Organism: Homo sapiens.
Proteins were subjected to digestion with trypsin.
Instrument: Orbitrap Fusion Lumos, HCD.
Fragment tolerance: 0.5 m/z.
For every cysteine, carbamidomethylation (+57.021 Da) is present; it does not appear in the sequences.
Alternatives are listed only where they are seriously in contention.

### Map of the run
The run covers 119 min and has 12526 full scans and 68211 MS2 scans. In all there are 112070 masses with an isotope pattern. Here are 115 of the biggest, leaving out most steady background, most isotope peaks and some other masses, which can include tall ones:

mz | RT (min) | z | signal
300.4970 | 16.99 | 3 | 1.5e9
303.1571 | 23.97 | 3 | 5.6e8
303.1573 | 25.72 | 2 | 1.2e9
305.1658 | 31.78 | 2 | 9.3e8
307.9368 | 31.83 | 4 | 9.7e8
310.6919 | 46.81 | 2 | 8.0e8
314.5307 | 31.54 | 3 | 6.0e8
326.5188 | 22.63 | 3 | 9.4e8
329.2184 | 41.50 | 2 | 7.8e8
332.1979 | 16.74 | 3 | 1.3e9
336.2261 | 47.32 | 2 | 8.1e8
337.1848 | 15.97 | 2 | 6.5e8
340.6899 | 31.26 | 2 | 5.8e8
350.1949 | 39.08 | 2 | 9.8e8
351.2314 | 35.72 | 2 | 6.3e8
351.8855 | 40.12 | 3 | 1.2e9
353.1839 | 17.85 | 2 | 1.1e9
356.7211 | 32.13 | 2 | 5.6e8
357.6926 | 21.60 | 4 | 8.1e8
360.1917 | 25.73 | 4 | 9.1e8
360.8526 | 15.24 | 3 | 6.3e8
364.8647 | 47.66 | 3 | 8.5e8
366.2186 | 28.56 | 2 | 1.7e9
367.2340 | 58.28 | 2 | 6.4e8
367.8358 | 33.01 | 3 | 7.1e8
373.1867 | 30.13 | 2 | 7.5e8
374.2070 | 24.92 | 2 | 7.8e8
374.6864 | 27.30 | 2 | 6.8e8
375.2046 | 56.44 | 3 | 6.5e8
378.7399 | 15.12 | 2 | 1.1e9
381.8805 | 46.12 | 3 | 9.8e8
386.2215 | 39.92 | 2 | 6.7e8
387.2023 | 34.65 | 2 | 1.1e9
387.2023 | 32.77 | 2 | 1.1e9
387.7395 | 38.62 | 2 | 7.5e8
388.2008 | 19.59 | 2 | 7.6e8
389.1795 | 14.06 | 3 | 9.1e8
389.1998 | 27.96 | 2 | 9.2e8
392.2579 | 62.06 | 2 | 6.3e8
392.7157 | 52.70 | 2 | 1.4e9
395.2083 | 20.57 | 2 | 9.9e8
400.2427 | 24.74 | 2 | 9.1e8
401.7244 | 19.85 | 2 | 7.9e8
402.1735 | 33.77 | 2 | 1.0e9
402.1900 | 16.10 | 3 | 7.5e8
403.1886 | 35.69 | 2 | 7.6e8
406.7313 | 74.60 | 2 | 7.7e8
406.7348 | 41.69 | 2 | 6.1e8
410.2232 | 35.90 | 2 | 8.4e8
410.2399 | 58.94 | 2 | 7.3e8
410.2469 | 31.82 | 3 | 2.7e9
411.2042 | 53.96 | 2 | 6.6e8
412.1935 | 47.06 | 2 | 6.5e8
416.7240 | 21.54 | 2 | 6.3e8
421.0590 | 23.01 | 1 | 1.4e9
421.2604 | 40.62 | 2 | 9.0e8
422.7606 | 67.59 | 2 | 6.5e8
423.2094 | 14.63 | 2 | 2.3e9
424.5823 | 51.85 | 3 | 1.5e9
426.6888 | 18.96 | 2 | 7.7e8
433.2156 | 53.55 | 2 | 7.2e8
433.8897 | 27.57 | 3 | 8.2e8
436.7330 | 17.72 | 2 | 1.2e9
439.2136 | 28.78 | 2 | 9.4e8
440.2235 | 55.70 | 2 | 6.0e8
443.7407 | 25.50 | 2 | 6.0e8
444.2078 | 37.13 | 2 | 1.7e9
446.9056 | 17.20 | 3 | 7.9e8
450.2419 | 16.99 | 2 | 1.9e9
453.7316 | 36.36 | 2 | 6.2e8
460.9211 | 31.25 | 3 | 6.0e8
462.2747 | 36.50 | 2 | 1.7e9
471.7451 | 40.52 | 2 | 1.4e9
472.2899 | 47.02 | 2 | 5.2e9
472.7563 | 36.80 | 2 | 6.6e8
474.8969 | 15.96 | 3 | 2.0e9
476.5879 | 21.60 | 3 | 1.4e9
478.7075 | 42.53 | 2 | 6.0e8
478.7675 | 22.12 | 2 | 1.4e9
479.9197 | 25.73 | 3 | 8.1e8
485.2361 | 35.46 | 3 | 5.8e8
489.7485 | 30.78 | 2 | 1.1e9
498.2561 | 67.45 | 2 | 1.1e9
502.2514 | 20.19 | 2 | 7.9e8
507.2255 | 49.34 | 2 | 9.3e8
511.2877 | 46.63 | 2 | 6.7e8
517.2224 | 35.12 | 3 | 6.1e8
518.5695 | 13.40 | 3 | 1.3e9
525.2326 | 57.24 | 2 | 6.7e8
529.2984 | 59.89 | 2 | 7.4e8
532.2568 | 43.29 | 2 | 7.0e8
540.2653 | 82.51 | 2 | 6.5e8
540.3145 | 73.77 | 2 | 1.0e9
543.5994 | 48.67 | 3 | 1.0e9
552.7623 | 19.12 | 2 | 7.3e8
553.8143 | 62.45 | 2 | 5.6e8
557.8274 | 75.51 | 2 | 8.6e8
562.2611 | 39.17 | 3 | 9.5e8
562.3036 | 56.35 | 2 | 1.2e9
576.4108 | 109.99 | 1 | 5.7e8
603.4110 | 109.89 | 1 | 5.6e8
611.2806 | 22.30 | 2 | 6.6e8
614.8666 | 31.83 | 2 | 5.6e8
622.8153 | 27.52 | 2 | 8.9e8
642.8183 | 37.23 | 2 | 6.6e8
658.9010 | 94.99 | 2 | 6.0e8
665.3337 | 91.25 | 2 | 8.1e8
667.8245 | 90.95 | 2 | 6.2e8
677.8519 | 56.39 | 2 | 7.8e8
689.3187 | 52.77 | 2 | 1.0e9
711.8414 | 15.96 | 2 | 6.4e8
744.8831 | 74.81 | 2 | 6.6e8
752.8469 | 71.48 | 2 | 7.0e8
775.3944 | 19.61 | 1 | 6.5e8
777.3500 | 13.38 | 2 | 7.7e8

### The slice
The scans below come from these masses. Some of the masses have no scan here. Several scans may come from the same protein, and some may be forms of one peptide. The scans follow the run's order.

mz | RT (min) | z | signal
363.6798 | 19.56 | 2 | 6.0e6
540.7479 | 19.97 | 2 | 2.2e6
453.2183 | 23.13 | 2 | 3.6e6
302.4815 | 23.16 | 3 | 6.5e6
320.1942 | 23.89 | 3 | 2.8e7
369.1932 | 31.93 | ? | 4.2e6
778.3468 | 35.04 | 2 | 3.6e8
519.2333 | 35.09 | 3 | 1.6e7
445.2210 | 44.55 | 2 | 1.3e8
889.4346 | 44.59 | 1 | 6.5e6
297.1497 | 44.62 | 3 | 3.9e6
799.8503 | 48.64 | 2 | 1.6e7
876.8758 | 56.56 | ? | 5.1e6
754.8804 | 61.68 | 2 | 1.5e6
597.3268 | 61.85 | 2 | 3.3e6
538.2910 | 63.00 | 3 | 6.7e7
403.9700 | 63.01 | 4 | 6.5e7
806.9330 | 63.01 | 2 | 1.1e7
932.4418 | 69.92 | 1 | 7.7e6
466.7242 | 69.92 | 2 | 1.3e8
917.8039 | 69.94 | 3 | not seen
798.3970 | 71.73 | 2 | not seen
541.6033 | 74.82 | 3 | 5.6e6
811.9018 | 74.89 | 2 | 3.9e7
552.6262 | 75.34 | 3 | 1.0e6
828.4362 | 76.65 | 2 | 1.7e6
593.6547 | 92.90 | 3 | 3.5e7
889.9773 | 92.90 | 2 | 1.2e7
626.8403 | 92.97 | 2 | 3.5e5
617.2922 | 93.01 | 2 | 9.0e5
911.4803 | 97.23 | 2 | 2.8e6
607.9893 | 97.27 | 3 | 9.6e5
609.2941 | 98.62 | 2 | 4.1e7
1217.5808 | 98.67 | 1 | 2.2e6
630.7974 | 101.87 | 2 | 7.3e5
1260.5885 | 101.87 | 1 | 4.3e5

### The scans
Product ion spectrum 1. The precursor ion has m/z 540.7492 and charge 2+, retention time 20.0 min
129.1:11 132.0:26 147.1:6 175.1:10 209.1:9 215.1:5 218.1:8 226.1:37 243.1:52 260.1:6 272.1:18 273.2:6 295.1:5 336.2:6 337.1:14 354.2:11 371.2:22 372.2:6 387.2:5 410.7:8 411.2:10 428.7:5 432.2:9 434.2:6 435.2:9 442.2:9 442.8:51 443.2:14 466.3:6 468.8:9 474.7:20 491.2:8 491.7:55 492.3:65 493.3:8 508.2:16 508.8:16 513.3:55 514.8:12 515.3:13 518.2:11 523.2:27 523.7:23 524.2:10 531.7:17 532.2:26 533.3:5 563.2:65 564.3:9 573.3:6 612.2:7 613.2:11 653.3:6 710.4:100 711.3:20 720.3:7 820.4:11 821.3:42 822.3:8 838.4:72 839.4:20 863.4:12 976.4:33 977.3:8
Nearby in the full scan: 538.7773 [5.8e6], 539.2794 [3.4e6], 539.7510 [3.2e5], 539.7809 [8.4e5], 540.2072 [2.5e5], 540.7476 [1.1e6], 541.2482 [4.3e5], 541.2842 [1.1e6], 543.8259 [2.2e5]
Marked peaks: {"y1+": 147.1, "y2+": 218.1, "y4+": 435.2, "y5+": 492.3, "y6+": 563.2, "y7+": 710.4, "y8+": 838.4, "b2+": 243.1, "b3+": 371.2, "b4+": 518.2, "b8+": 863.4, "y1-H2O+": 129.1, "y8-H2O+": 820.4, "y8-NH3+": 821.3, "b2-NH3+": 226.1, "b3-NH3+": 354.2, "a2+": 215.1, "precursor-H2O++": 531.7, "b3+ M+1": 372.2, "y5+ M+1": 493.3, "y6+ M+1": 564.3, "y7+ M+1": 711.3, "y8-NH3+ M+1": 822.3, "y8+ M+1": 839.4}
Top hit: NQQFAGGCAK
P(correct): 99%

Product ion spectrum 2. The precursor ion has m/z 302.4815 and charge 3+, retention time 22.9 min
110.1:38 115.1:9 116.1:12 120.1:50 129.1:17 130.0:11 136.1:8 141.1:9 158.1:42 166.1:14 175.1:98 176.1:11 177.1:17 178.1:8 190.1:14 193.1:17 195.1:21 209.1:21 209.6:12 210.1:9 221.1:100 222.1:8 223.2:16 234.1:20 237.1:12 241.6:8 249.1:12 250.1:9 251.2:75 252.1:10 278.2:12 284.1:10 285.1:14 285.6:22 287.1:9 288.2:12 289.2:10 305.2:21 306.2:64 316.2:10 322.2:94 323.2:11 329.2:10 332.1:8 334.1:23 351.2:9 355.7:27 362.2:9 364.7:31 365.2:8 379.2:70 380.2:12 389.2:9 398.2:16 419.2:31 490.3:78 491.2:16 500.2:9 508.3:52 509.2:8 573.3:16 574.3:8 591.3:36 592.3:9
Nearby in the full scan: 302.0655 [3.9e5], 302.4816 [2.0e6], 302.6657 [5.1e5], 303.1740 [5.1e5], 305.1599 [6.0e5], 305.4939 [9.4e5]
Marked peaks: {"y1+": 175.1, "y2+": 322.2, "y3+": 379.2, "y4+": 508.3, "b2+": 251.2, "b3+": 398.2, "y2-NH3+": 305.2, "y3-NH3+": 362.2, "a2+": 223.2, "imm. H": 110.1, "imm. F": 120.1, "y4+ M+1": 509.2}
Top hit: LHM(ox)EGFR
P(correct): 98%

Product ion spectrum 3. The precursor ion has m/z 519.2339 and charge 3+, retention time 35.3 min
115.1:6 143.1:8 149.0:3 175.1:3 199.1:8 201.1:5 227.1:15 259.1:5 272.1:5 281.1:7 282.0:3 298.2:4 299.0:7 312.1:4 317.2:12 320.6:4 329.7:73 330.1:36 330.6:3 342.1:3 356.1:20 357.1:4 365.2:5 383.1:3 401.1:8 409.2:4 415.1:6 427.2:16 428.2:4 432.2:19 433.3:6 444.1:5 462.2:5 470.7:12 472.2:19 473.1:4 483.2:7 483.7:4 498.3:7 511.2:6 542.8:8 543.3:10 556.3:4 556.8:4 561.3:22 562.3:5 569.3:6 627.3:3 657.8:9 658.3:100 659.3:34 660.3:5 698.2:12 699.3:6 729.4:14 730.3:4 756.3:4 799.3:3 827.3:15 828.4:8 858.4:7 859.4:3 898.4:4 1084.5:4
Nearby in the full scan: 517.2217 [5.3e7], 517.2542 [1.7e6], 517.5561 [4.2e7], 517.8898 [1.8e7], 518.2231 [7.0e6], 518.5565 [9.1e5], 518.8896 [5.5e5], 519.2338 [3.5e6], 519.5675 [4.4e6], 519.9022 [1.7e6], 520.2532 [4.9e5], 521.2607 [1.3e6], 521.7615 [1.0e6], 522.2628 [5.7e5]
Marked peaks: {"y1+": 175.1, "y3+": 317.2, "y4+": 432.2, "y5+": 561.3, "y6+": 658.3, "y6++": 329.7, "y7+": 729.4, "y7++": 365.2, "y8+": 858.4, "y10+": 1084.5, "y10++": 542.8, "b2+": 143.1, "b3+": 272.1, "b4+": 401.1, "b5+": 472.2, "b6+": 569.3, "b7+": 698.2, "b8+": 827.3, "b9+": 898.4, "b10++": 498.3, "y7-H2O++": 356.1, "b4-H2O+": 383.1, "a2+": 115.1, "y4+ M+1": 433.3, "b5+ M+1": 473.1, "y5+ M+1": 562.3, "y6+ M+1": 659.3, "b7+ M+1": 699.3, "y7+ M+1": 730.3, "b8+ M+1": 828.4, "y8+ M+1": 859.4}
Top hit: AAEEAPEEAPEDAAR
P(correct): 99%

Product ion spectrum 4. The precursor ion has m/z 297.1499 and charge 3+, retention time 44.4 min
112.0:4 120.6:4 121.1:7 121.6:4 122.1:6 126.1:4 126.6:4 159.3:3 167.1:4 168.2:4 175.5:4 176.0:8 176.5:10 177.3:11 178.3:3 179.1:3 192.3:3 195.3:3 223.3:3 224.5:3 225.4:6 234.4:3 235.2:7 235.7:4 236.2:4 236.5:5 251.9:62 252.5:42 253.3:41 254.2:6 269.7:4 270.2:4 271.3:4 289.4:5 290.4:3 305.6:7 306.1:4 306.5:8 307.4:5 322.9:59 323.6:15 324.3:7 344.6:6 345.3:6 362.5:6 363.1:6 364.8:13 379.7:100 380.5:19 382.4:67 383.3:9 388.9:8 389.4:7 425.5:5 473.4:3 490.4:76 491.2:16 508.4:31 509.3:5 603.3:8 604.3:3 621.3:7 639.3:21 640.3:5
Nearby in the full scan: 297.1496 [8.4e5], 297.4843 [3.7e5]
Marked peaks: {"y4+": 508.4, "y5+": 639.3, "b3+": 382.4, "a2+": 223.3, "b3+ M+1": 383.3, "y4+ M+1": 509.3, "y5+ M+1": 640.3}
Top hit: LHMEGFR
P(correct): 90%

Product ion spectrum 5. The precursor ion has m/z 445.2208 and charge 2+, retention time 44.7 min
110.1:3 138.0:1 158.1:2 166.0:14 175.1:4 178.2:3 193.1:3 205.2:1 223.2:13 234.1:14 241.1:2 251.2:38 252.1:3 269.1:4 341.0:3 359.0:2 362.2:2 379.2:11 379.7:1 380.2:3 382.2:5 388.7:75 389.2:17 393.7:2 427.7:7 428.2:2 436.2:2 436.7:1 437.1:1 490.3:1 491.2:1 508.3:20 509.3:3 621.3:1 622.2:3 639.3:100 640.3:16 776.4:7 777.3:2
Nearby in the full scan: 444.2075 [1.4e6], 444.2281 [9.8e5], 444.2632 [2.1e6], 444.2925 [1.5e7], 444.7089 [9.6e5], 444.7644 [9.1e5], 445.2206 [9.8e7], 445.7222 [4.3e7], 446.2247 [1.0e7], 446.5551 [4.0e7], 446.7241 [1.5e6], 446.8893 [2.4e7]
The same neutral mass as scan 4, at another charge and at about the same time. The peaks in common include scan 4's b3+, y4+ and y5+.
Marked peaks: {"y1+": 175.1, "y3+": 379.2, "y4+": 508.3, "y5+": 639.3, "y6+": 776.4, "y6++": 388.7, "b2+": 251.2, "b3+": 382.2, "y5-NH3+": 622.2, "b2-NH3+": 234.1, "a2+": 223.2, "precursor-H2O++": 436.2, "imm. H": 110.1, "y4+ M+1": 509.3, "y5+ M+1": 640.3, "y6+ M+1": 777.3}
Top hit: LHMEGFR
P(correct): 99%

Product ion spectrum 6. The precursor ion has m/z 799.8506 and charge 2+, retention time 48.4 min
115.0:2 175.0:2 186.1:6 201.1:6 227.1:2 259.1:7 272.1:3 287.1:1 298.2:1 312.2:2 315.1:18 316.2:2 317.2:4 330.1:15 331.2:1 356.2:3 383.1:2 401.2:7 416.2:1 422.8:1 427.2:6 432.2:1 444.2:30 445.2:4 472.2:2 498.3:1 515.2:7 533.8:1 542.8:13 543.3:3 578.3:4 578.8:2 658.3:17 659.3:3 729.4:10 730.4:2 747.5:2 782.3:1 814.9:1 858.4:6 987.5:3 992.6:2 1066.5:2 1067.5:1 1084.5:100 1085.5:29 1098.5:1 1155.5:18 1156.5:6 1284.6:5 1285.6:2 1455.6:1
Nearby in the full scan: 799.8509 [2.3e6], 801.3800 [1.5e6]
Compared with scan 3, the neutral mass is about 43.01 Da heavier. The peaks in common include scan 3's y3+, y4+, y6+, y7+, y8+, y10+ and y10++. Shifted by that mass: scan 3's b2+ to 186.1, b3+ to 315.1, b4+ to 444.2, b5+ to 515.2.
Marked peaks: {"y3+": 317.2, "y4+": 432.2, "y6+": 658.3, "y7+": 729.4, "y8+": 858.4, "y9+": 987.5, "y10+": 1084.5, "y10++": 542.8, "y11+": 1155.5, "y11++": 578.3, "y12+": 1284.6, "b1+": 115.0, "b2+": 186.1, "b3+": 315.1, "b4+": 444.2, "b5+": 515.2, "y5-H2O+": 543.3, "y7-H2O++": 356.2, "y10-H2O+": 1066.5, "b4-NH3+": 427.2, "a3+": 287.1, "b4+ M+1": 445.2, "y6+ M+1": 659.3, "y7+ M+1": 730.4, "y10+ M+1": 1085.5, "y11+ M+1": 1156.5, "y12+ M+1": 1285.6}
Top hit: (carb)-AAEEAPEEAPEDAAR
P(correct): 85%
Alternative assignments: other, 15%

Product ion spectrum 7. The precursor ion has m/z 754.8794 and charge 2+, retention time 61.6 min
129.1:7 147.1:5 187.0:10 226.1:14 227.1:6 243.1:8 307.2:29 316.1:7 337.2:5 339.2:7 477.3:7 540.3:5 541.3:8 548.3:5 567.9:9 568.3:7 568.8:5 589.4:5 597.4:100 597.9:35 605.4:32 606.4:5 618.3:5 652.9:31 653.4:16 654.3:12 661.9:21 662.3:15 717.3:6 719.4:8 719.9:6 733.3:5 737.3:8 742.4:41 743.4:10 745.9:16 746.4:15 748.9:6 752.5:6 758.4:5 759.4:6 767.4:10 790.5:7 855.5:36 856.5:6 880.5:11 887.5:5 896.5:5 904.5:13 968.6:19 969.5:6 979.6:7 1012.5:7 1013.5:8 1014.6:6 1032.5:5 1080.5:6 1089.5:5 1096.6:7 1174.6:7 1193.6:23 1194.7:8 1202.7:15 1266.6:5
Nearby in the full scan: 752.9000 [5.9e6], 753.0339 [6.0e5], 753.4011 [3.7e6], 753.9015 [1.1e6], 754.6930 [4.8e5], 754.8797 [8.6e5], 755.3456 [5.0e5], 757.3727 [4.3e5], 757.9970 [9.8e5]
Marked peaks: {"y1+": 147.1, "y2+": 307.2, "y4+": 477.3, "y5+": 548.3, "y6+": 605.4, "y7+": 742.4, "y8+": 855.5, "y9+": 968.6, "y10+": 1096.6, "y11+": 1193.6, "y11++": 597.4, "y12++": 661.9, "y13++": 719.4, "b2+": 187.0, "b3+": 316.1, "b5+": 541.3, "b7+": 767.4, "b8+": 904.5, "b10+": 1032.5, "b11+": 1089.5, "b12+": 1202.7, "y1-H2O+": 129.1, "y12-H2O++": 652.9, "b8-NH3+": 887.5, "a12+": 1174.6, "precursor-H2O++": 745.9, "y6+ M+1": 606.4, "y7+ M+1": 743.4, "y8+ M+1": 856.5, "y9+ M+1": 969.5, "y11+ M+1": 1194.7}
Top hit: ADEPQLLHGAGICK
P(correct): 99%

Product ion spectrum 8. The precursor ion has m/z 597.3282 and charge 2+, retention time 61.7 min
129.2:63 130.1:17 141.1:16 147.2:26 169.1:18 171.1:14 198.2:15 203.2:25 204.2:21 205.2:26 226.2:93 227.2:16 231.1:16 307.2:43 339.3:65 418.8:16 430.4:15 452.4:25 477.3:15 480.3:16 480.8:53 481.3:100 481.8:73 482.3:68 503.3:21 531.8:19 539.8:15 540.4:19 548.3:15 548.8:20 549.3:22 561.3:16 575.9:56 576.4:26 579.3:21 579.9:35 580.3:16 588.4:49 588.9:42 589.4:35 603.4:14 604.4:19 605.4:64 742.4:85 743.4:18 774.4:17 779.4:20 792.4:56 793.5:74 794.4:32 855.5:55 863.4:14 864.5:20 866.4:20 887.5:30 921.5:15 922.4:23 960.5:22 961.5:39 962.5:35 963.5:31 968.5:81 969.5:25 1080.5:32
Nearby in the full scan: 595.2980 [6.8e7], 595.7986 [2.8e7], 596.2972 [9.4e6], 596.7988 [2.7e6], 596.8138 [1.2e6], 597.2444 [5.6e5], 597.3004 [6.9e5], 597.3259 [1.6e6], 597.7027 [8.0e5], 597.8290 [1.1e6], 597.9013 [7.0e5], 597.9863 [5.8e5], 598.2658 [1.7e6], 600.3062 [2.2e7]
Relative to scan 7, the neutral mass is about 315.10 Da lighter. The peaks in common include scan 7's y1+, y2+, y4+, y5+, y6+, y7+, y8+ and y9+. Moved by the same mass: that scan's b5+ to 226.2 (b2+ here), b7+ to 452.4 (b4+ here), b11+ to 774.4 (b8+ here), b12+ to 887.5 (b9+ here).
Marked peaks: {"y1+": 147.2, "y2+": 307.2, "y4+": 477.3, "y5+": 548.3, "y6+": 605.4, "y7+": 742.4, "y8+": 855.5, "y9+": 968.5, "y10++": 548.8, "b2+": 226.2, "b3+": 339.3, "b4+": 452.4, "b8+": 774.4, "b9+": 887.5, "y1-H2O+": 129.2, "a2+": 198.2, "precursor-H2O++": 588.4, "y7+ M+1": 743.4, "y9+ M+1": 969.5}
Top hit: PQLLHGAGICK
P(correct): 99%

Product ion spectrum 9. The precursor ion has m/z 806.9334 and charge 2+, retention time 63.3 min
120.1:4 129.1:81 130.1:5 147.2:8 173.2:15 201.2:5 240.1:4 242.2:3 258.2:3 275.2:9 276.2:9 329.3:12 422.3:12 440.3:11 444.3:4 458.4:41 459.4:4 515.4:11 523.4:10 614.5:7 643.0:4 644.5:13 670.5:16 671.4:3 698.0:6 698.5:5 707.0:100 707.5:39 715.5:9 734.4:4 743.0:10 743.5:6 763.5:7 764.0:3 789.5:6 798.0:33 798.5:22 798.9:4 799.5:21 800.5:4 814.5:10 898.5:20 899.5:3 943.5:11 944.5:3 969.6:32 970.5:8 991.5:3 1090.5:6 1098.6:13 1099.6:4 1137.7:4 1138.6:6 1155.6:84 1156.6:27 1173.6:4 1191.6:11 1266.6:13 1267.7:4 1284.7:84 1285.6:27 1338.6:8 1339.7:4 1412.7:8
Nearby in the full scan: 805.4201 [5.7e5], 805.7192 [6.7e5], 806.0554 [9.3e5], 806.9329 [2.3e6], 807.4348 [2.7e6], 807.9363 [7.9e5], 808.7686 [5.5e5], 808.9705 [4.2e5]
Marked peaks: {"y1+": 147.2, "y2+": 275.2, "y3+": 422.3, "y4+": 523.4, "y5+": 670.5, "y6+": 799.5, "y7+": 898.5, "y8+": 969.6, "y9+": 1098.6, "y10+": 1155.6, "y11+": 1284.7, "y11++": 643.0, "y12+": 1412.7, "y12++": 707.0, "y13++": 763.5, "b2+": 201.2, "b3+": 329.3, "b4+": 458.4, "b5+": 515.4, "b6+": 644.5, "b7+": 715.5, "b8+": 814.5, "b9+": 943.5, "b10+": 1090.5, "b11+": 1191.6, "b12+": 1338.6, "y1-H2O+": 129.1, "y2-NH3+": 258.2, "y10-H2O+": 1137.7, "y10-NH3+": 1138.6, "y11-H2O+": 1266.6, "y12-H2O++": 698.0, "b4-H2O+": 440.3, "b11-H2O+": 1173.6, "a2+": 173.2, "precursor-H2O++": 798.0, "imm. F": 120.1, "b4+ M+1": 459.4, "y5+ M+1": 671.4, "y6+ M+1": 800.5, "y7+ M+1": 899.5, "b9+ M+1": 944.5, "y8+ M+1": 970.5, "y9+ M+1": 1099.6, "y10+ M+1": 1156.6, "y11+ M+1": 1285.6, "b12+ M+1": 1339.7}
Top hit: SLKEGEAVEFTFKK
P(correct): 99%

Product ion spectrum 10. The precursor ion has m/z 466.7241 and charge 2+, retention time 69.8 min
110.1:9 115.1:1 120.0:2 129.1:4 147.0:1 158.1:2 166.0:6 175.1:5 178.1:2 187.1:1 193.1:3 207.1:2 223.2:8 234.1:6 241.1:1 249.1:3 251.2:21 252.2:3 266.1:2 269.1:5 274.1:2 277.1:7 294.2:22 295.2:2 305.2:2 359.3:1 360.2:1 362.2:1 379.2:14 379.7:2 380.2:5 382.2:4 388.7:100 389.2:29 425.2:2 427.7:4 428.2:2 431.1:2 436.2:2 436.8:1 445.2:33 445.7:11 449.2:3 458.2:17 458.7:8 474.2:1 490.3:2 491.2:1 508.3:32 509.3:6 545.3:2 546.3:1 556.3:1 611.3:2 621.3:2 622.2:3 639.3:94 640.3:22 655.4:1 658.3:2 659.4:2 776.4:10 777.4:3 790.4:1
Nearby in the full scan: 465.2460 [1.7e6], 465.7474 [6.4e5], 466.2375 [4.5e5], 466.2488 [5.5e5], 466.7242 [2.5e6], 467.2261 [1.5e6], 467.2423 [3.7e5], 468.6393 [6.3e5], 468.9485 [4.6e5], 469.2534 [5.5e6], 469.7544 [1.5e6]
Compared with scan 4, this peptide measures about 43.01 Da heavier. Recurring here: that scan's y4+ and y5+. Shifted by that mass: scan 4's b3+ to 425.2.
Marked peaks: {"y1+": 175.1, "y3+": 379.2, "y4+": 508.3, "y5+": 639.3, "y6+": 776.4, "y6++": 388.7, "b2+": 294.2, "b3+": 425.2, "y1-NH3+": 158.1, "y5-NH3+": 622.2, "b2-NH3+": 277.1, "a1+": 129.1, "imm. H": 110.1, "y4+ M+1": 509.3, "y5+ M+1": 640.3, "y6+ M+1": 777.4}
Top hit: (carb)-LHMEGFR
P(correct): 90%

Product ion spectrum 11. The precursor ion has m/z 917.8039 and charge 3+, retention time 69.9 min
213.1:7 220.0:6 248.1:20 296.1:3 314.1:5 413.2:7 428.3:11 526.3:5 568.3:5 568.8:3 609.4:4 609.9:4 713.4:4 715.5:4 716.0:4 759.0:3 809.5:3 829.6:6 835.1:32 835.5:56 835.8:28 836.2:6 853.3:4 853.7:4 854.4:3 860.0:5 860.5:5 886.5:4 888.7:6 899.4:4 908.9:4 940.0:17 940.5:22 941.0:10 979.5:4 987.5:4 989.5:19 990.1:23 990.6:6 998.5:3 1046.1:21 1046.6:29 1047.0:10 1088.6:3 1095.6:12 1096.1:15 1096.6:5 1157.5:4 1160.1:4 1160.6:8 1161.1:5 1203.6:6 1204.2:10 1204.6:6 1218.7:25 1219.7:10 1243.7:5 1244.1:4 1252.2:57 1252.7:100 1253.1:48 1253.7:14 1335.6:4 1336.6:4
Marked peaks: {"y6+": 713.4, "y11++": 609.4, "y13++": 715.5, "y15++": 809.5, "y16++": 860.0, "y17++": 940.0, "y18++": 989.5, "y19++": 1046.6, "y20++": 1095.6, "y21++": 1160.1, "y22++": 1203.6, "y23++": 1252.7, "y23+++": 835.5, "b2+": 248.1, "a2+": 220.0}
Top hit: SCPSEVLVCTTSPDRPGPPTRPLVK via the M+1 peak
P(correct): 90%

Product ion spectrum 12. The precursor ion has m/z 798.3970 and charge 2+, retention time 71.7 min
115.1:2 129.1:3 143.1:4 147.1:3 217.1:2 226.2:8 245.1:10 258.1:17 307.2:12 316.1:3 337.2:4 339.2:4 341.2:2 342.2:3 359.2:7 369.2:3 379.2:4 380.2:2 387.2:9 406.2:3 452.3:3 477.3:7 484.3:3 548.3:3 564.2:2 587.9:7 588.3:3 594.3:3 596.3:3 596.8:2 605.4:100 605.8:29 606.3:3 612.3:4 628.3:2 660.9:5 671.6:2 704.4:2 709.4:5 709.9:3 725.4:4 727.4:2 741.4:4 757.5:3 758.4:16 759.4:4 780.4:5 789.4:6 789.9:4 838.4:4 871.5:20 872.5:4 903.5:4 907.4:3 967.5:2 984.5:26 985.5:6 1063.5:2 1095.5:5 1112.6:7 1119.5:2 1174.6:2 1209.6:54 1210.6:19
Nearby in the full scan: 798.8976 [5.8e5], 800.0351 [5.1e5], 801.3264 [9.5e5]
Compared with scan 7, the neutral mass is about 87.04 Da heavier. Recurring here: that scan's y1+, y2+, y4+, y5+ and y6+. Moved by the same mass: scan 7's b10+ to 1119.5 (b11+ here).
Marked peaks: {"y1+": 147.1, "y2+": 307.2, "y4+": 477.3, "y5+": 548.3, "y6+": 605.4, "y7+": 758.4, "y8+": 871.5, "y9+": 984.5, "y10+": 1112.6, "y11+": 1209.6, "y13++": 727.4, "b2+": 143.1, "b3+": 258.1, "b4+": 387.2, "b5+": 484.3, "b6+": 612.3, "b7+": 725.4, "b8+": 838.4, "b11+": 1119.5, "y1-H2O+": 129.1, "y6-NH3+": 588.3, "y7-NH3+": 741.4, "y9-NH3+": 967.5, "y10-NH3+": 1095.5, "b4-H2O+": 369.2, "b6-H2O+": 594.3, "a2+": 115.1, "a4+": 359.2, "precursor-H2O++": 789.4, "y7+ M+1": 759.4, "y8+ M+1": 872.5, "y9+ M+1": 985.5, "y11+ M+1": 1210.6}
Top hit: AADEPQLLH(ox)GAGICK
P(correct): 65%
Alternative assignments: other, 35%

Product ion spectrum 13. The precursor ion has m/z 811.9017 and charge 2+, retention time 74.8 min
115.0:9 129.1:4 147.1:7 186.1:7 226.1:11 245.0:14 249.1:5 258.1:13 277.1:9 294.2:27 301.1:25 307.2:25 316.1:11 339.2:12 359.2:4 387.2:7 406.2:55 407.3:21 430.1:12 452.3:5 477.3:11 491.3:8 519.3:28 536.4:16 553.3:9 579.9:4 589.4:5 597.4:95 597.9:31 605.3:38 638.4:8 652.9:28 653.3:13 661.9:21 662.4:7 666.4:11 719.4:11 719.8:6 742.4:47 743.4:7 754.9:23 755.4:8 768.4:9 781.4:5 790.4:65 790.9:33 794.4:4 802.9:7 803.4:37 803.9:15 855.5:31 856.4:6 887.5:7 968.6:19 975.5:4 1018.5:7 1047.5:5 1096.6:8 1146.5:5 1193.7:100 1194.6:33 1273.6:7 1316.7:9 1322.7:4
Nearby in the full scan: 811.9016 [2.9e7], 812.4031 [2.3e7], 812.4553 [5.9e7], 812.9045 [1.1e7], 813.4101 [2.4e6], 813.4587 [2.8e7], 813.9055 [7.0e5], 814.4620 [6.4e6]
Relative to scan 7, the neutral mass is about 114.04 Da heavier. Shared peaks include scan 7's y7+, y8+, y9+, y10+, y11+, y11++, y12++ and y13++. Shifted by that mass: that scan's b2+ to 301.1 (b3+ here), b3+ to 430.1 (b4+ here), b8+ to 1018.5 (b9+ here), b10+ to 1146.5 (b11+ here), b12+ to 1316.7 (b13+ here).
Marked peaks: {"y1+": 147.1, "y2+": 307.2, "y4+": 477.3, "y6+": 605.3, "y7+": 742.4, "y8+": 855.5, "y9+": 968.6, "y10+": 1096.6, "y11+": 1193.7, "y11++": 597.4, "y12+": 1322.7, "y12++": 661.9, "y13++": 719.4, "y14++": 754.9, "b1+": 115.0, "b2+": 186.1, "b3+": 301.1, "b4+": 430.1, "b7+": 768.4, "b9+": 1018.5, "b11+": 1146.5, "b13+": 1316.7, "y1-H2O+": 129.1, "y12-H2O++": 652.9, "a10+": 1047.5, "precursor-H2O++": 802.9, "precursor-NH3++": 803.9, "y7+ M+1": 743.4, "y8+ M+1": 856.4, "y11+ M+1": 1194.6}
Top hit: (carb)-AADEPQLLHGAGICK
P(correct): 80%
Alternative assignments: other, 20%

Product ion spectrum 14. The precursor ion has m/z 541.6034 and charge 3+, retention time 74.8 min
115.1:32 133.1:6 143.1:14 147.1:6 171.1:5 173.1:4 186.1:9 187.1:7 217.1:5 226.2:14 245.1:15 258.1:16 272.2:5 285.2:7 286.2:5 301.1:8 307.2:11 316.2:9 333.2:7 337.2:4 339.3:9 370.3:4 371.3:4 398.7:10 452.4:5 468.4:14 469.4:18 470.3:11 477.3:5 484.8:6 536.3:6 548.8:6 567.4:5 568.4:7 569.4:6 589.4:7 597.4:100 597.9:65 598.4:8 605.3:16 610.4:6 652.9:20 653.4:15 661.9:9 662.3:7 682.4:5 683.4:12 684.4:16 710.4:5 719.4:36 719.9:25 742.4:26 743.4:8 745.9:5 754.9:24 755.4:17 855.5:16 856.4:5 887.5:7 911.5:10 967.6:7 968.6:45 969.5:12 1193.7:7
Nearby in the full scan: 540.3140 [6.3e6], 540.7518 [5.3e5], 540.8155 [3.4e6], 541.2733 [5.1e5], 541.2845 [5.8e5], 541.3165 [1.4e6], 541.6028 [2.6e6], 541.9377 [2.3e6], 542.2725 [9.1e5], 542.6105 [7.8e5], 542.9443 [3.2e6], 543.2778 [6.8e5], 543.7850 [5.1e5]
Against scan 7, the neutral mass is about 114.04 Da heavier. Recurring here: that scan's y6+, y7+, y8+, y9+, y11+, y11++, y12++ and y13++. Moved by the same mass: scan 7's b2+ to 301.1 (b3+ here).
Marked peaks: {"y1+": 147.1, "y2+": 307.2, "y4+": 477.3, "y6+": 605.3, "y7+": 742.4, "y8+": 855.5, "y9+": 968.6, "y9++": 484.8, "y10++": 548.8, "y11+": 1193.7, "y11++": 597.4, "y11+++": 398.7, "y12++": 661.9, "y13++": 719.4, "y14++": 754.9, "b1+": 115.1, "b2+": 186.1, "b3+": 301.1, "y12-H2O++": 652.9, "y13-H2O++": 710.4, "y14-H2O++": 745.9, "y7+ M+1": 743.4, "y8+ M+1": 856.4, "y9+ M+1": 969.5}
Top hit: (carb)-AADEPQLLHGAGICK
P(correct): 85%
Alternative assignments: other, 15%

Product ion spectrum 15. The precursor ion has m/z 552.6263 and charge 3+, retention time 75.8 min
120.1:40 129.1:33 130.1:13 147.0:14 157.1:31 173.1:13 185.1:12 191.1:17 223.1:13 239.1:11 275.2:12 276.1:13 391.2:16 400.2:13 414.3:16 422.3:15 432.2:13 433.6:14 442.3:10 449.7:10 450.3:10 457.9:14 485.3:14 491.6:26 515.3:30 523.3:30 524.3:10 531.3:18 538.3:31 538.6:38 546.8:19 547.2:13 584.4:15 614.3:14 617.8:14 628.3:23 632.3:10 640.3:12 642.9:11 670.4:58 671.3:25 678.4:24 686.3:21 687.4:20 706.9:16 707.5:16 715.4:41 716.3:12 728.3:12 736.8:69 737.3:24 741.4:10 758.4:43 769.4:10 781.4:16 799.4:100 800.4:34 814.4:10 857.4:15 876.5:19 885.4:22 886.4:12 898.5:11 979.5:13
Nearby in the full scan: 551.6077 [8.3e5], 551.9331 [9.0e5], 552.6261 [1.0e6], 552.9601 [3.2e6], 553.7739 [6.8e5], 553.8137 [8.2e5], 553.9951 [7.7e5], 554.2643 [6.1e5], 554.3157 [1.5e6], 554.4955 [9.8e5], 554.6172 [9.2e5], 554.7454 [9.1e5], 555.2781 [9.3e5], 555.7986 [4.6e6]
Relative to scan 9, this peptide measures about 43.00 Da heavier. The peaks in common include scan 9's y2+, y3+, y4+, y5+, y6+, y7+, y11++ and y12++. Shifted by that mass: that scan's b7+ to 758.4, b8+ to 857.4.
Marked peaks: {"y1+": 147.0, "y2+": 275.2, "y3+": 422.3, "y4+": 523.3, "y5+": 670.4, "y6+": 799.4, "y6++": 400.2, "y7+": 898.5, "y7++": 449.7, "y11++": 642.9, "y12++": 706.9, "b7+": 758.4, "b8+": 857.4, "b11++": 617.8, "y1-H2O+": 129.1, "y6-H2O+": 781.4, "precursor-H2O+++": 546.8, "imm. F": 120.1, "y4+ M+1": 524.3, "y5+ M+1": 671.3, "y6+ M+1": 800.4}
Top hit: (carb)-SLKEGEAVEFTFKK
P(correct): 70%
Alternative assignments: other, 30%

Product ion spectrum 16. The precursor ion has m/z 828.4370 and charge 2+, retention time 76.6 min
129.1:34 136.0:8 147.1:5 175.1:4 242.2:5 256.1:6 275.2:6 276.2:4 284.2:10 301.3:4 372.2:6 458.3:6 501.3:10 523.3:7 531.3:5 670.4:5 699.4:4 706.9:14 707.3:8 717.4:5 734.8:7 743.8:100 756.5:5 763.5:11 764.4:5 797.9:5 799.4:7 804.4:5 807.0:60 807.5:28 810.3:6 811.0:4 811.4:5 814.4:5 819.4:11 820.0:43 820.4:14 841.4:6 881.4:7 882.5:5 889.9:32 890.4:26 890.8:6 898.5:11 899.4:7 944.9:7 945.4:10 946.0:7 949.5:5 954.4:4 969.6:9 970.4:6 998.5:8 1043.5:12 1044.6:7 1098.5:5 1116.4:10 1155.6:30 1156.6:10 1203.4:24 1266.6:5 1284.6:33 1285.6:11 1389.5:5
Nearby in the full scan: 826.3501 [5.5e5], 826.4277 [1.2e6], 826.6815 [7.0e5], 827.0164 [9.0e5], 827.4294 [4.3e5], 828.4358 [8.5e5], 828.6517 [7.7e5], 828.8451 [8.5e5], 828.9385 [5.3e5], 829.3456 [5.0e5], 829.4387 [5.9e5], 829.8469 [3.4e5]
Compared with scan 9, the neutral mass is about 43.01 Da heavier. Recurring here: scan 9's y6+, y7+, y8+, y9+, y10+, y11+, y12++ and y13++. Shifted by that mass: that scan's b3+ to 372.2, b4+ to 501.3.
Marked peaks: {"y1+": 147.1, "y2+": 275.2, "y4+": 523.3, "y5+": 670.4, "y6+": 799.4, "y7+": 898.5, "y8+": 969.6, "y9+": 1098.5, "y10+": 1155.6, "y11+": 1284.6, "y12++": 706.9, "y13++": 763.5, "b3+": 372.2, "b4+": 501.3, "y1-H2O+": 129.1, "y7-NH3+": 881.4, "y11-H2O+": 1266.6, "b10-NH3+": 1116.4, "precursor-H2O++": 819.4, "precursor-NH3++": 820.4, "y7+ M+1": 899.4, "y8+ M+1": 970.4, "y10+ M+1": 1156.6, "y11+ M+1": 1285.6}
Top hit: (carb)-SLKEGEAVEFTFKK
P(correct): 85%
Alternative assignments: other, 15%

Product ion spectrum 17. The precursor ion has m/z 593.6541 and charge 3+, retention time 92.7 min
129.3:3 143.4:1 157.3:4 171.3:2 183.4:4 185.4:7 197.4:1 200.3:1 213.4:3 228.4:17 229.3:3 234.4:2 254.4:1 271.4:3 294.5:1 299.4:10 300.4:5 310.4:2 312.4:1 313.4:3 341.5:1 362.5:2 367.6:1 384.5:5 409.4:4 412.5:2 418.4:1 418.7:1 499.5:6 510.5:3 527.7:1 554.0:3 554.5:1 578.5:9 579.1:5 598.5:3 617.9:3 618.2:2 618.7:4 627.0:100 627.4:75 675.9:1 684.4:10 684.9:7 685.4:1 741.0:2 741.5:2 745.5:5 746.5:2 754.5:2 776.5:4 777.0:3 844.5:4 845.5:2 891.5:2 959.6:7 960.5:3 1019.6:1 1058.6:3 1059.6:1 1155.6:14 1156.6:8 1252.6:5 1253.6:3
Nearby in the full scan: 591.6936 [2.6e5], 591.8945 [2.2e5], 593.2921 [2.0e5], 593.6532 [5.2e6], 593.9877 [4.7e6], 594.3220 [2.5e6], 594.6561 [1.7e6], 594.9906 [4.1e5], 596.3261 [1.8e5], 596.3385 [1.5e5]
Marked peaks: {"y3+": 362.5, "y5+": 598.5, "y6+": 745.5, "y7+": 844.5, "y8+": 959.6, "y9+": 1058.6, "y10+": 1155.6, "y10++": 578.5, "y11+": 1252.6, "y11++": 627.0, "y12++": 684.4, "y14++": 776.5, "b3+": 228.4, "b4+": 299.4, "b5+": 412.5, "y11-H2O++": 617.9, "y6+ M+1": 746.5, "y7+ M+1": 845.5, "y8+ M+1": 960.5, "y9+ M+1": 1059.6, "y10+ M+1": 1156.6, "y11+ M+1": 1253.6}
Top hit: AGVALDPPVDVFVHQSK
P(correct): 99%

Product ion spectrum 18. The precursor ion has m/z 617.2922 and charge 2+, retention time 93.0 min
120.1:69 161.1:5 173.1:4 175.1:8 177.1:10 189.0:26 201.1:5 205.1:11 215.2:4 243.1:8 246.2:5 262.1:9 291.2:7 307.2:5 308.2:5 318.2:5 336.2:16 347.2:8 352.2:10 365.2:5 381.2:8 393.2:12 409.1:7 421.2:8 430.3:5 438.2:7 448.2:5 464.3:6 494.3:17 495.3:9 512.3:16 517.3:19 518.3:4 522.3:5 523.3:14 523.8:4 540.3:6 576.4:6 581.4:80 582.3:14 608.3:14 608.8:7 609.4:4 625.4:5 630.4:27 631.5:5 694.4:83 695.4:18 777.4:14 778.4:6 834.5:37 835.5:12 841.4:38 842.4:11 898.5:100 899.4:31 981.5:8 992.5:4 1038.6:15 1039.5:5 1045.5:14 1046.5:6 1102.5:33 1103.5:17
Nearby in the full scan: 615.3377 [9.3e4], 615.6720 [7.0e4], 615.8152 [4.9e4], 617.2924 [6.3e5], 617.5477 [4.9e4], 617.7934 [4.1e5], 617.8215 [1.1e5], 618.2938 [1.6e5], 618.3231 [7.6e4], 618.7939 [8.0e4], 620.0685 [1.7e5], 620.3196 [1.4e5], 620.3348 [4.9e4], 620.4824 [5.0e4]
Marked peaks: {"y1+": 175.1, "y2+": 246.2, "y3+": 347.2, "y4+": 494.3, "y5+": 581.4, "y5++": 291.2, "y6+": 694.4, "y7+": 841.4, "y7++": 421.2, "y8+": 898.5, "y9+": 1045.5, "y9++": 523.3, "y10+": 1102.5, "b2+": 189.0, "b3+": 336.2, "b4+": 393.2, "b5+": 540.3, "b3-H2O+": 318.2, "b5-H2O+": 522.3, "a2+": 161.1, "a3+": 308.2, "a4+": 365.2, "a6+": 625.4, "precursor-H2O++": 608.3, "imm. F": 120.1, "y5+ M+1": 582.3, "y6+ M+1": 695.4, "y7+ M+1": 842.4, "y8+ M+1": 899.4, "y9+ M+1": 1046.5, "y10+ M+1": 1103.5}
Top hit: MGFGFLSM(ox)TAR
P(correct): 99%

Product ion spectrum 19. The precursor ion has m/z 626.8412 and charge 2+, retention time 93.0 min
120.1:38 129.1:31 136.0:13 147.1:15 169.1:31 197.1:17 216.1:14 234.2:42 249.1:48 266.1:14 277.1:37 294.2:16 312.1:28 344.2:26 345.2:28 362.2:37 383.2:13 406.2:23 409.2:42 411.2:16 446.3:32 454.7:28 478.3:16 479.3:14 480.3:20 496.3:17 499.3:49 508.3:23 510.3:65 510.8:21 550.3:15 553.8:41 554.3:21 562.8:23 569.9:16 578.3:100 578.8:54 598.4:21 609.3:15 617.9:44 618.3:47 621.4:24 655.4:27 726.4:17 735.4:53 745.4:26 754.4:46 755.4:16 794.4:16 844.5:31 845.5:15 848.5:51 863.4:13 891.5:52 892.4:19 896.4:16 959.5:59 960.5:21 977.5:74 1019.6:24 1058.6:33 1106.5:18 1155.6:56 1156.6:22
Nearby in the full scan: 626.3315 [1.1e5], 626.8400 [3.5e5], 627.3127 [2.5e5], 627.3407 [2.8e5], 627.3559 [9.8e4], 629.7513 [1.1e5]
Relative to scan 17, the neutral mass is about 526.27 Da lighter. Recurring here: scan 17's y3+, y5+, y6+, y7+, y8+, y9+, y10+ and y10++.
Marked peaks: {"y1+": 147.1, "y2+": 234.2, "y3+": 362.2, "y4+": 499.3, "y5+": 598.4, "y6+": 745.4, "y7+": 844.5, "y8+": 959.5, "y9+": 1058.6, "y10+": 1155.6, "y10++": 578.3, "b3+": 294.2, "b4+": 409.2, "b5+": 508.3, "b6+": 655.4, "b7+": 754.4, "b8+": 891.5, "b8++": 446.3, "b9+": 1019.6, "b9++": 510.3, "b10+": 1106.5, "b10++": 553.8, "y1-H2O+": 129.1, "y2-H2O+": 216.1, "y3-H2O+": 344.2, "y3-NH3+": 345.2, "a3+": 266.1, "a7+": 726.4, "a8+": 863.4, "y8++ or a5+": 480.3, "precursor-H2O++": 617.9, "imm. F": 120.1, "b7+ M+1": 755.4, "y7+ M+1": 845.5, "b8+ M+1": 892.4, "y8+ M+1": 960.5, "y10+ M+1": 1156.6}
Top hit: PPVDVFVHQSK
P(correct): 99%

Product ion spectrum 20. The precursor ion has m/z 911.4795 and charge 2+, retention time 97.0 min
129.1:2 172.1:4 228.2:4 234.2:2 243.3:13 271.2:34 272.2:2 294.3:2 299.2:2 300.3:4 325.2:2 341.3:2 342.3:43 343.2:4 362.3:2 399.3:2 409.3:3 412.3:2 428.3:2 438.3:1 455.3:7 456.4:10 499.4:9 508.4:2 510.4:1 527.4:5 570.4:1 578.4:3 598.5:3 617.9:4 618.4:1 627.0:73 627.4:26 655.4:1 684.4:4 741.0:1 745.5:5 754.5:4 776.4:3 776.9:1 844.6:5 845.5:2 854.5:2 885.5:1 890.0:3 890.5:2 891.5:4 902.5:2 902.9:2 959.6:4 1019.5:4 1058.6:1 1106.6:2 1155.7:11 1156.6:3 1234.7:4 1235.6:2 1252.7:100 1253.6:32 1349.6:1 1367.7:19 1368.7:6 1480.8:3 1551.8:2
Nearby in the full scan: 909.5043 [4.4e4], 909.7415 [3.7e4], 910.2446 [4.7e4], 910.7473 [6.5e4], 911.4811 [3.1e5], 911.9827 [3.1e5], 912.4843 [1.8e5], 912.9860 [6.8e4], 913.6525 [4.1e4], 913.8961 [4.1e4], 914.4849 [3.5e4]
Against scan 17, this peptide measures about 43.00 Da heavier. Shared peaks include scan 17's y7+, y8+, y10+, y10++, y11+, y11++, y12++ and y14++. Shifted by that mass: scan 17's b3+ to 271.2, b4+ to 342.3, b5+ to 455.3.
Marked peaks: {"y2+": 234.2, "y3+": 362.3, "y4+": 499.4, "y5+": 598.5, "y6+": 745.5, "y7+": 844.6, "y8+": 959.6, "y10+": 1155.7, "y10++": 578.4, "y11+": 1252.7, "y11++": 627.0, "y12+": 1367.7, "y12++": 684.4, "y13+": 1480.8, "y14+": 1551.8, "y14++": 776.4, "b2+": 172.1, "b3+": 271.2, "b4+": 342.3, "b5+": 455.3, "b6+": 570.4, "y1-H2O+": 129.1, "y11-H2O+": 1234.7, "y11-H2O++": 617.9, "a3+": 243.3, "y10+ M+1": 1156.6, "y11+ M+1": 1253.6, "y12+ M+1": 1368.7}
Top hit: (carb)-AGVALDPPVDVFVHQSK
P(correct): 85%
Alternative assignments: other, 15%

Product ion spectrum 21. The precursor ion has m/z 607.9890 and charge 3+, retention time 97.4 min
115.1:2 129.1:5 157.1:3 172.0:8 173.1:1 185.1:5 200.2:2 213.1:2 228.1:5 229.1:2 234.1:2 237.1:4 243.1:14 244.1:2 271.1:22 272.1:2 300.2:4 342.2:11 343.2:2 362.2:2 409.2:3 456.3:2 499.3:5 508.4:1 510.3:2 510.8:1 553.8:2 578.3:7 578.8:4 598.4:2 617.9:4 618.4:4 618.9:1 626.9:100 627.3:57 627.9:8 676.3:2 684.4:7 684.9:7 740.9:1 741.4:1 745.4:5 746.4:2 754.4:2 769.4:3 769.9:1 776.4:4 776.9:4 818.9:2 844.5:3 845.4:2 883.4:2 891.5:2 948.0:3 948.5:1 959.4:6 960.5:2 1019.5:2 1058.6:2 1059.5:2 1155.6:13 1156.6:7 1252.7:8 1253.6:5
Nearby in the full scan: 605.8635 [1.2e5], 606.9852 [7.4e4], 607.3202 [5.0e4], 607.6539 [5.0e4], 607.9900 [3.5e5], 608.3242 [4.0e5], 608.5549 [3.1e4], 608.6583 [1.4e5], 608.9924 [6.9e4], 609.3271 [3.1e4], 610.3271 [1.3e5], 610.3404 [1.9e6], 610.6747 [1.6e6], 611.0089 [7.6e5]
The same neutral mass as scan 20, in a different charge state and at about the same time. Shared peaks include that scan's y7+, y8+, y10+, y10++, y11+, y11++, y12++ and y14++.
Marked peaks: {"y4+": 499.3, "y5+": 598.4, "y6+": 745.4, "y7+": 844.5, "y8+": 959.4, "y9+": 1058.6, "y10+": 1155.6, "y10++": 578.3, "y11+": 1252.7, "y11++": 626.9, "y12++": 684.4, "y14++": 776.9, "b1+": 115.1, "b2+": 172.0, "b3+": 271.1, "b4+": 342.2, "y1-H2O+": 129.1, "y11-H2O++": 617.9, "a3+": 243.1, "y10+ M+1": 1156.6, "y11+ M+1": 1253.6}
Top hit: (carb)-AGVALDPPVDVFVHQSK
P(correct): 90%

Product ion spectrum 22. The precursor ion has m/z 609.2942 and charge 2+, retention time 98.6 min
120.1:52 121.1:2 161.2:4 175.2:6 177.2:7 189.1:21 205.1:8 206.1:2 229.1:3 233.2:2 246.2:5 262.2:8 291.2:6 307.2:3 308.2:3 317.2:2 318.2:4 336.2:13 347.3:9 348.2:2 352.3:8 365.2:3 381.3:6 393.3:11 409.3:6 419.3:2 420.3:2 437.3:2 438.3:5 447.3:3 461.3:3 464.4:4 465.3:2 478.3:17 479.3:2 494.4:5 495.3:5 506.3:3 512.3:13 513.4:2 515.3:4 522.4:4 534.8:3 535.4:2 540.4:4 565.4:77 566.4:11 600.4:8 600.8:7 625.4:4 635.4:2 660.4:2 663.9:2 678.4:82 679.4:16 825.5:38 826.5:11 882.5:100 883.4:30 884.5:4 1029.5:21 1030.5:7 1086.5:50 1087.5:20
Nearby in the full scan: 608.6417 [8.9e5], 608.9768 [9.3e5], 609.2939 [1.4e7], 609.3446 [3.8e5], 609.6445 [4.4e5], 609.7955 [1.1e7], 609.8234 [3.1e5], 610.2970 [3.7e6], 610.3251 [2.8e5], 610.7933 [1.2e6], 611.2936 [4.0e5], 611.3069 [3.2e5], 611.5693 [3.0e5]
Relative to scan 18, the neutral mass is about 16.00 Da lighter. Recurring here: scan 18's b2+, b3+, b4+, b5+, y1+, y2+ and y3+. Moved by the same mass: scan 18's y4+ to 478.3, y5+ to 565.4, y6+ to 678.4, y7+ to 825.5, y8+ to 882.5.
Marked peaks: {"y1+": 175.2, "y2+": 246.2, "y3+": 347.3, "y4+": 478.3, "y5+": 565.4, "y6+": 678.4, "y7+": 825.5, "y8+": 882.5, "y9+": 1029.5, "y9++": 515.3, "y10+": 1086.5, "b2+": 189.1, "b3+": 336.2, "b4+": 393.3, "b5+": 540.4, "y2-NH3+": 229.1, "y4-NH3+": 461.3, "y6-H2O+": 660.4, "b3-H2O+": 318.2, "b5-H2O+": 522.4, "b6-H2O+": 635.4, "a2+": 161.2, "a3+": 308.2, "a4+": 365.2, "a5+": 512.3, "a6+": 625.4, "precursor-H2O++": 600.4, "imm. F": 120.1, "y4+ M+1": 479.3, "y5+ M+1": 566.4, "y6+ M+1": 679.4, "y7+ M+1": 826.5, "y8+ M+1": 883.4, "y9+ M+1": 1030.5, "y10+ M+1": 1087.5}
Top hit: MGFGFLSMTAR
P(correct): 99%

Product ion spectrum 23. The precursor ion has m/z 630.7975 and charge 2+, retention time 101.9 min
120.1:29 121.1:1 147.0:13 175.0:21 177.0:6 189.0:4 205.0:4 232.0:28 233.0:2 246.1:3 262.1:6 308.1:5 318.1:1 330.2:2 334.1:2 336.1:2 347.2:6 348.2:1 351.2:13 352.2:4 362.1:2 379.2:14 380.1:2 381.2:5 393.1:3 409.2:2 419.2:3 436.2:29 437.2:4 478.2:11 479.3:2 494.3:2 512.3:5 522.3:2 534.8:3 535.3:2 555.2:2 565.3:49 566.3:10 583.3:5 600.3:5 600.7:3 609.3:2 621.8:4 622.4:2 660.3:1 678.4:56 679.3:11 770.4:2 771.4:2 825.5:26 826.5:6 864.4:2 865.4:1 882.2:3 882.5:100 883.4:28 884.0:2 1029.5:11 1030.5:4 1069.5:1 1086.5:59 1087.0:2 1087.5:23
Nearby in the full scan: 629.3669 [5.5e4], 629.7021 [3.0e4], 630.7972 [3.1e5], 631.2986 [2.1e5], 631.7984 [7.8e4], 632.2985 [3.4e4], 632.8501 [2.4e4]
Against scan 22, the neutral mass is about 43.01 Da heavier. Recurring here: scan 22's y3+, y4+, y5+, y6+, y7+, y8+, y9+ and y10+. Shifted by that mass: scan 22's b2+ to 232.0, b3+ to 379.2, b4+ to 436.2, b5+ to 583.3.
Marked peaks: {"y2+": 246.1, "y3+": 347.2, "y4+": 478.2, "y5+": 565.3, "y6+": 678.4, "y7+": 825.5, "y8+": 882.5, "y9+": 1029.5, "y10+": 1086.5, "b2+": 232.0, "b3+": 379.2, "b4+": 436.2, "b5+": 583.3, "b4-NH3+": 419.2, "a1+": 147.0, "a3+": 351.2, "a5+": 555.2, "b1+ or y1+": 175.0, "precursor-H2O++": 621.8, "imm. F": 120.1, "b3+ M+1": 380.1, "b4+ M+1": 437.2, "y4+ M+1": 479.3, "y5+ M+1": 566.3, "y6+ M+1": 679.3, "y7+ M+1": 826.5, "y8+ M+1": 883.4, "y9+ M+1": 1030.5}
Top hit: (carb)-MGFGFLSMTAR
P(correct): 85%
Alternative assignments: other, 15%

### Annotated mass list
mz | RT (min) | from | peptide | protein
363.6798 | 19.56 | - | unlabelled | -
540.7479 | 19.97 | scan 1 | NQQFAGGCAK | LIN28A
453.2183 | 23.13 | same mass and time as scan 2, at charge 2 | LHM(ox)EGFR | LIN28A
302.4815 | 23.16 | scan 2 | LHM(ox)EGFR | LIN28A
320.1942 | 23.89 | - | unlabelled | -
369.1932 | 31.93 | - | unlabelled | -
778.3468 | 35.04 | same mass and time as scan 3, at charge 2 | AAEEAPEEAPEDAAR | LIN28A
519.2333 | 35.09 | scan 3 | AAEEAPEEAPEDAAR | LIN28A
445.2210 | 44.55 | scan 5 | LHMEGFR | LIN28A
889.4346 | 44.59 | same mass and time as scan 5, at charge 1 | LHMEGFR | LIN28A
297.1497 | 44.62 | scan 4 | LHMEGFR | LIN28A
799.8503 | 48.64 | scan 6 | (carb)-AAEEAPEEAPEDAAR | LIN28A
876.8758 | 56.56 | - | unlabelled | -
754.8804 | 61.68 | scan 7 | ADEPQLLHGAGICK | LIN28A
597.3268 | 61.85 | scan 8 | PQLLHGAGICK | LIN28A
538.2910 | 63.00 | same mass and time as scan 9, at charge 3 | SLKEGEAVEFTFKK | LIN28A
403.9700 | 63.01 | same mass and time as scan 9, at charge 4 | SLKEGEAVEFTFKK | LIN28A
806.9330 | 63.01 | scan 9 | SLKEGEAVEFTFKK | LIN28A
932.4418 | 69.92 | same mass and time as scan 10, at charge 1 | (carb)-LHMEGFR | LIN28A
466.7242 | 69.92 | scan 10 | (carb)-LHMEGFR | LIN28A
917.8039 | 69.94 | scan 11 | SCPSEVLVCTTSPDRPGPPTRPLVK via the M+1 peak | FNDC3B
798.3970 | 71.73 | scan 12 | AADEPQLLH(ox)GAGICK (uncertain) | LIN28A, if the peptide is right
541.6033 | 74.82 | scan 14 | (carb)-AADEPQLLHGAGICK | LIN28A
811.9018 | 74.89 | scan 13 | (carb)-AADEPQLLHGAGICK (uncertain) | LIN28A, if the peptide is right
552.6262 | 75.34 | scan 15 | (carb)-SLKEGEAVEFTFKK (uncertain) | LIN28A, if the peptide is right
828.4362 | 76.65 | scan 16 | (carb)-SLKEGEAVEFTFKK | LIN28A
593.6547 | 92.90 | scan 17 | AGVALDPPVDVFVHQSK | LIN28A
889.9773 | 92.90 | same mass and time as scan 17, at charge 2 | AGVALDPPVDVFVHQSK | LIN28A
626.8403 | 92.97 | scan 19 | PPVDVFVHQSK | LIN28A
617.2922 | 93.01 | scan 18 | MGFGFLSM(ox)TAR | LIN28A
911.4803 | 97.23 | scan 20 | (carb)-AGVALDPPVDVFVHQSK | LIN28A
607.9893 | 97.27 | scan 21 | (carb)-AGVALDPPVDVFVHQSK | LIN28A
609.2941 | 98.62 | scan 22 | MGFGFLSMTAR | LIN28A
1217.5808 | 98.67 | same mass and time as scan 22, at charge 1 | MGFGFLSMTAR | LIN28A
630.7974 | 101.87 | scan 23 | (carb)-MGFGFLSMTAR | LIN28A
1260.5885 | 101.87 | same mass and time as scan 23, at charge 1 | (carb)-MGFGFLSMTAR | LIN28A

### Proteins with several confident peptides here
- Scans 1, 2, 3, 4, 5, 6, 7, 8, 9, 10, 14, 16, 17, 18, 19, 20, 21, 22 and 23: 10 peptides of Protein lin-28 homolog A (LIN28A, Q9H9Z2). These scans cover residues 6-45 and 51-99 of its 209 residues. Scans 12, 13 and 15 may belong here too.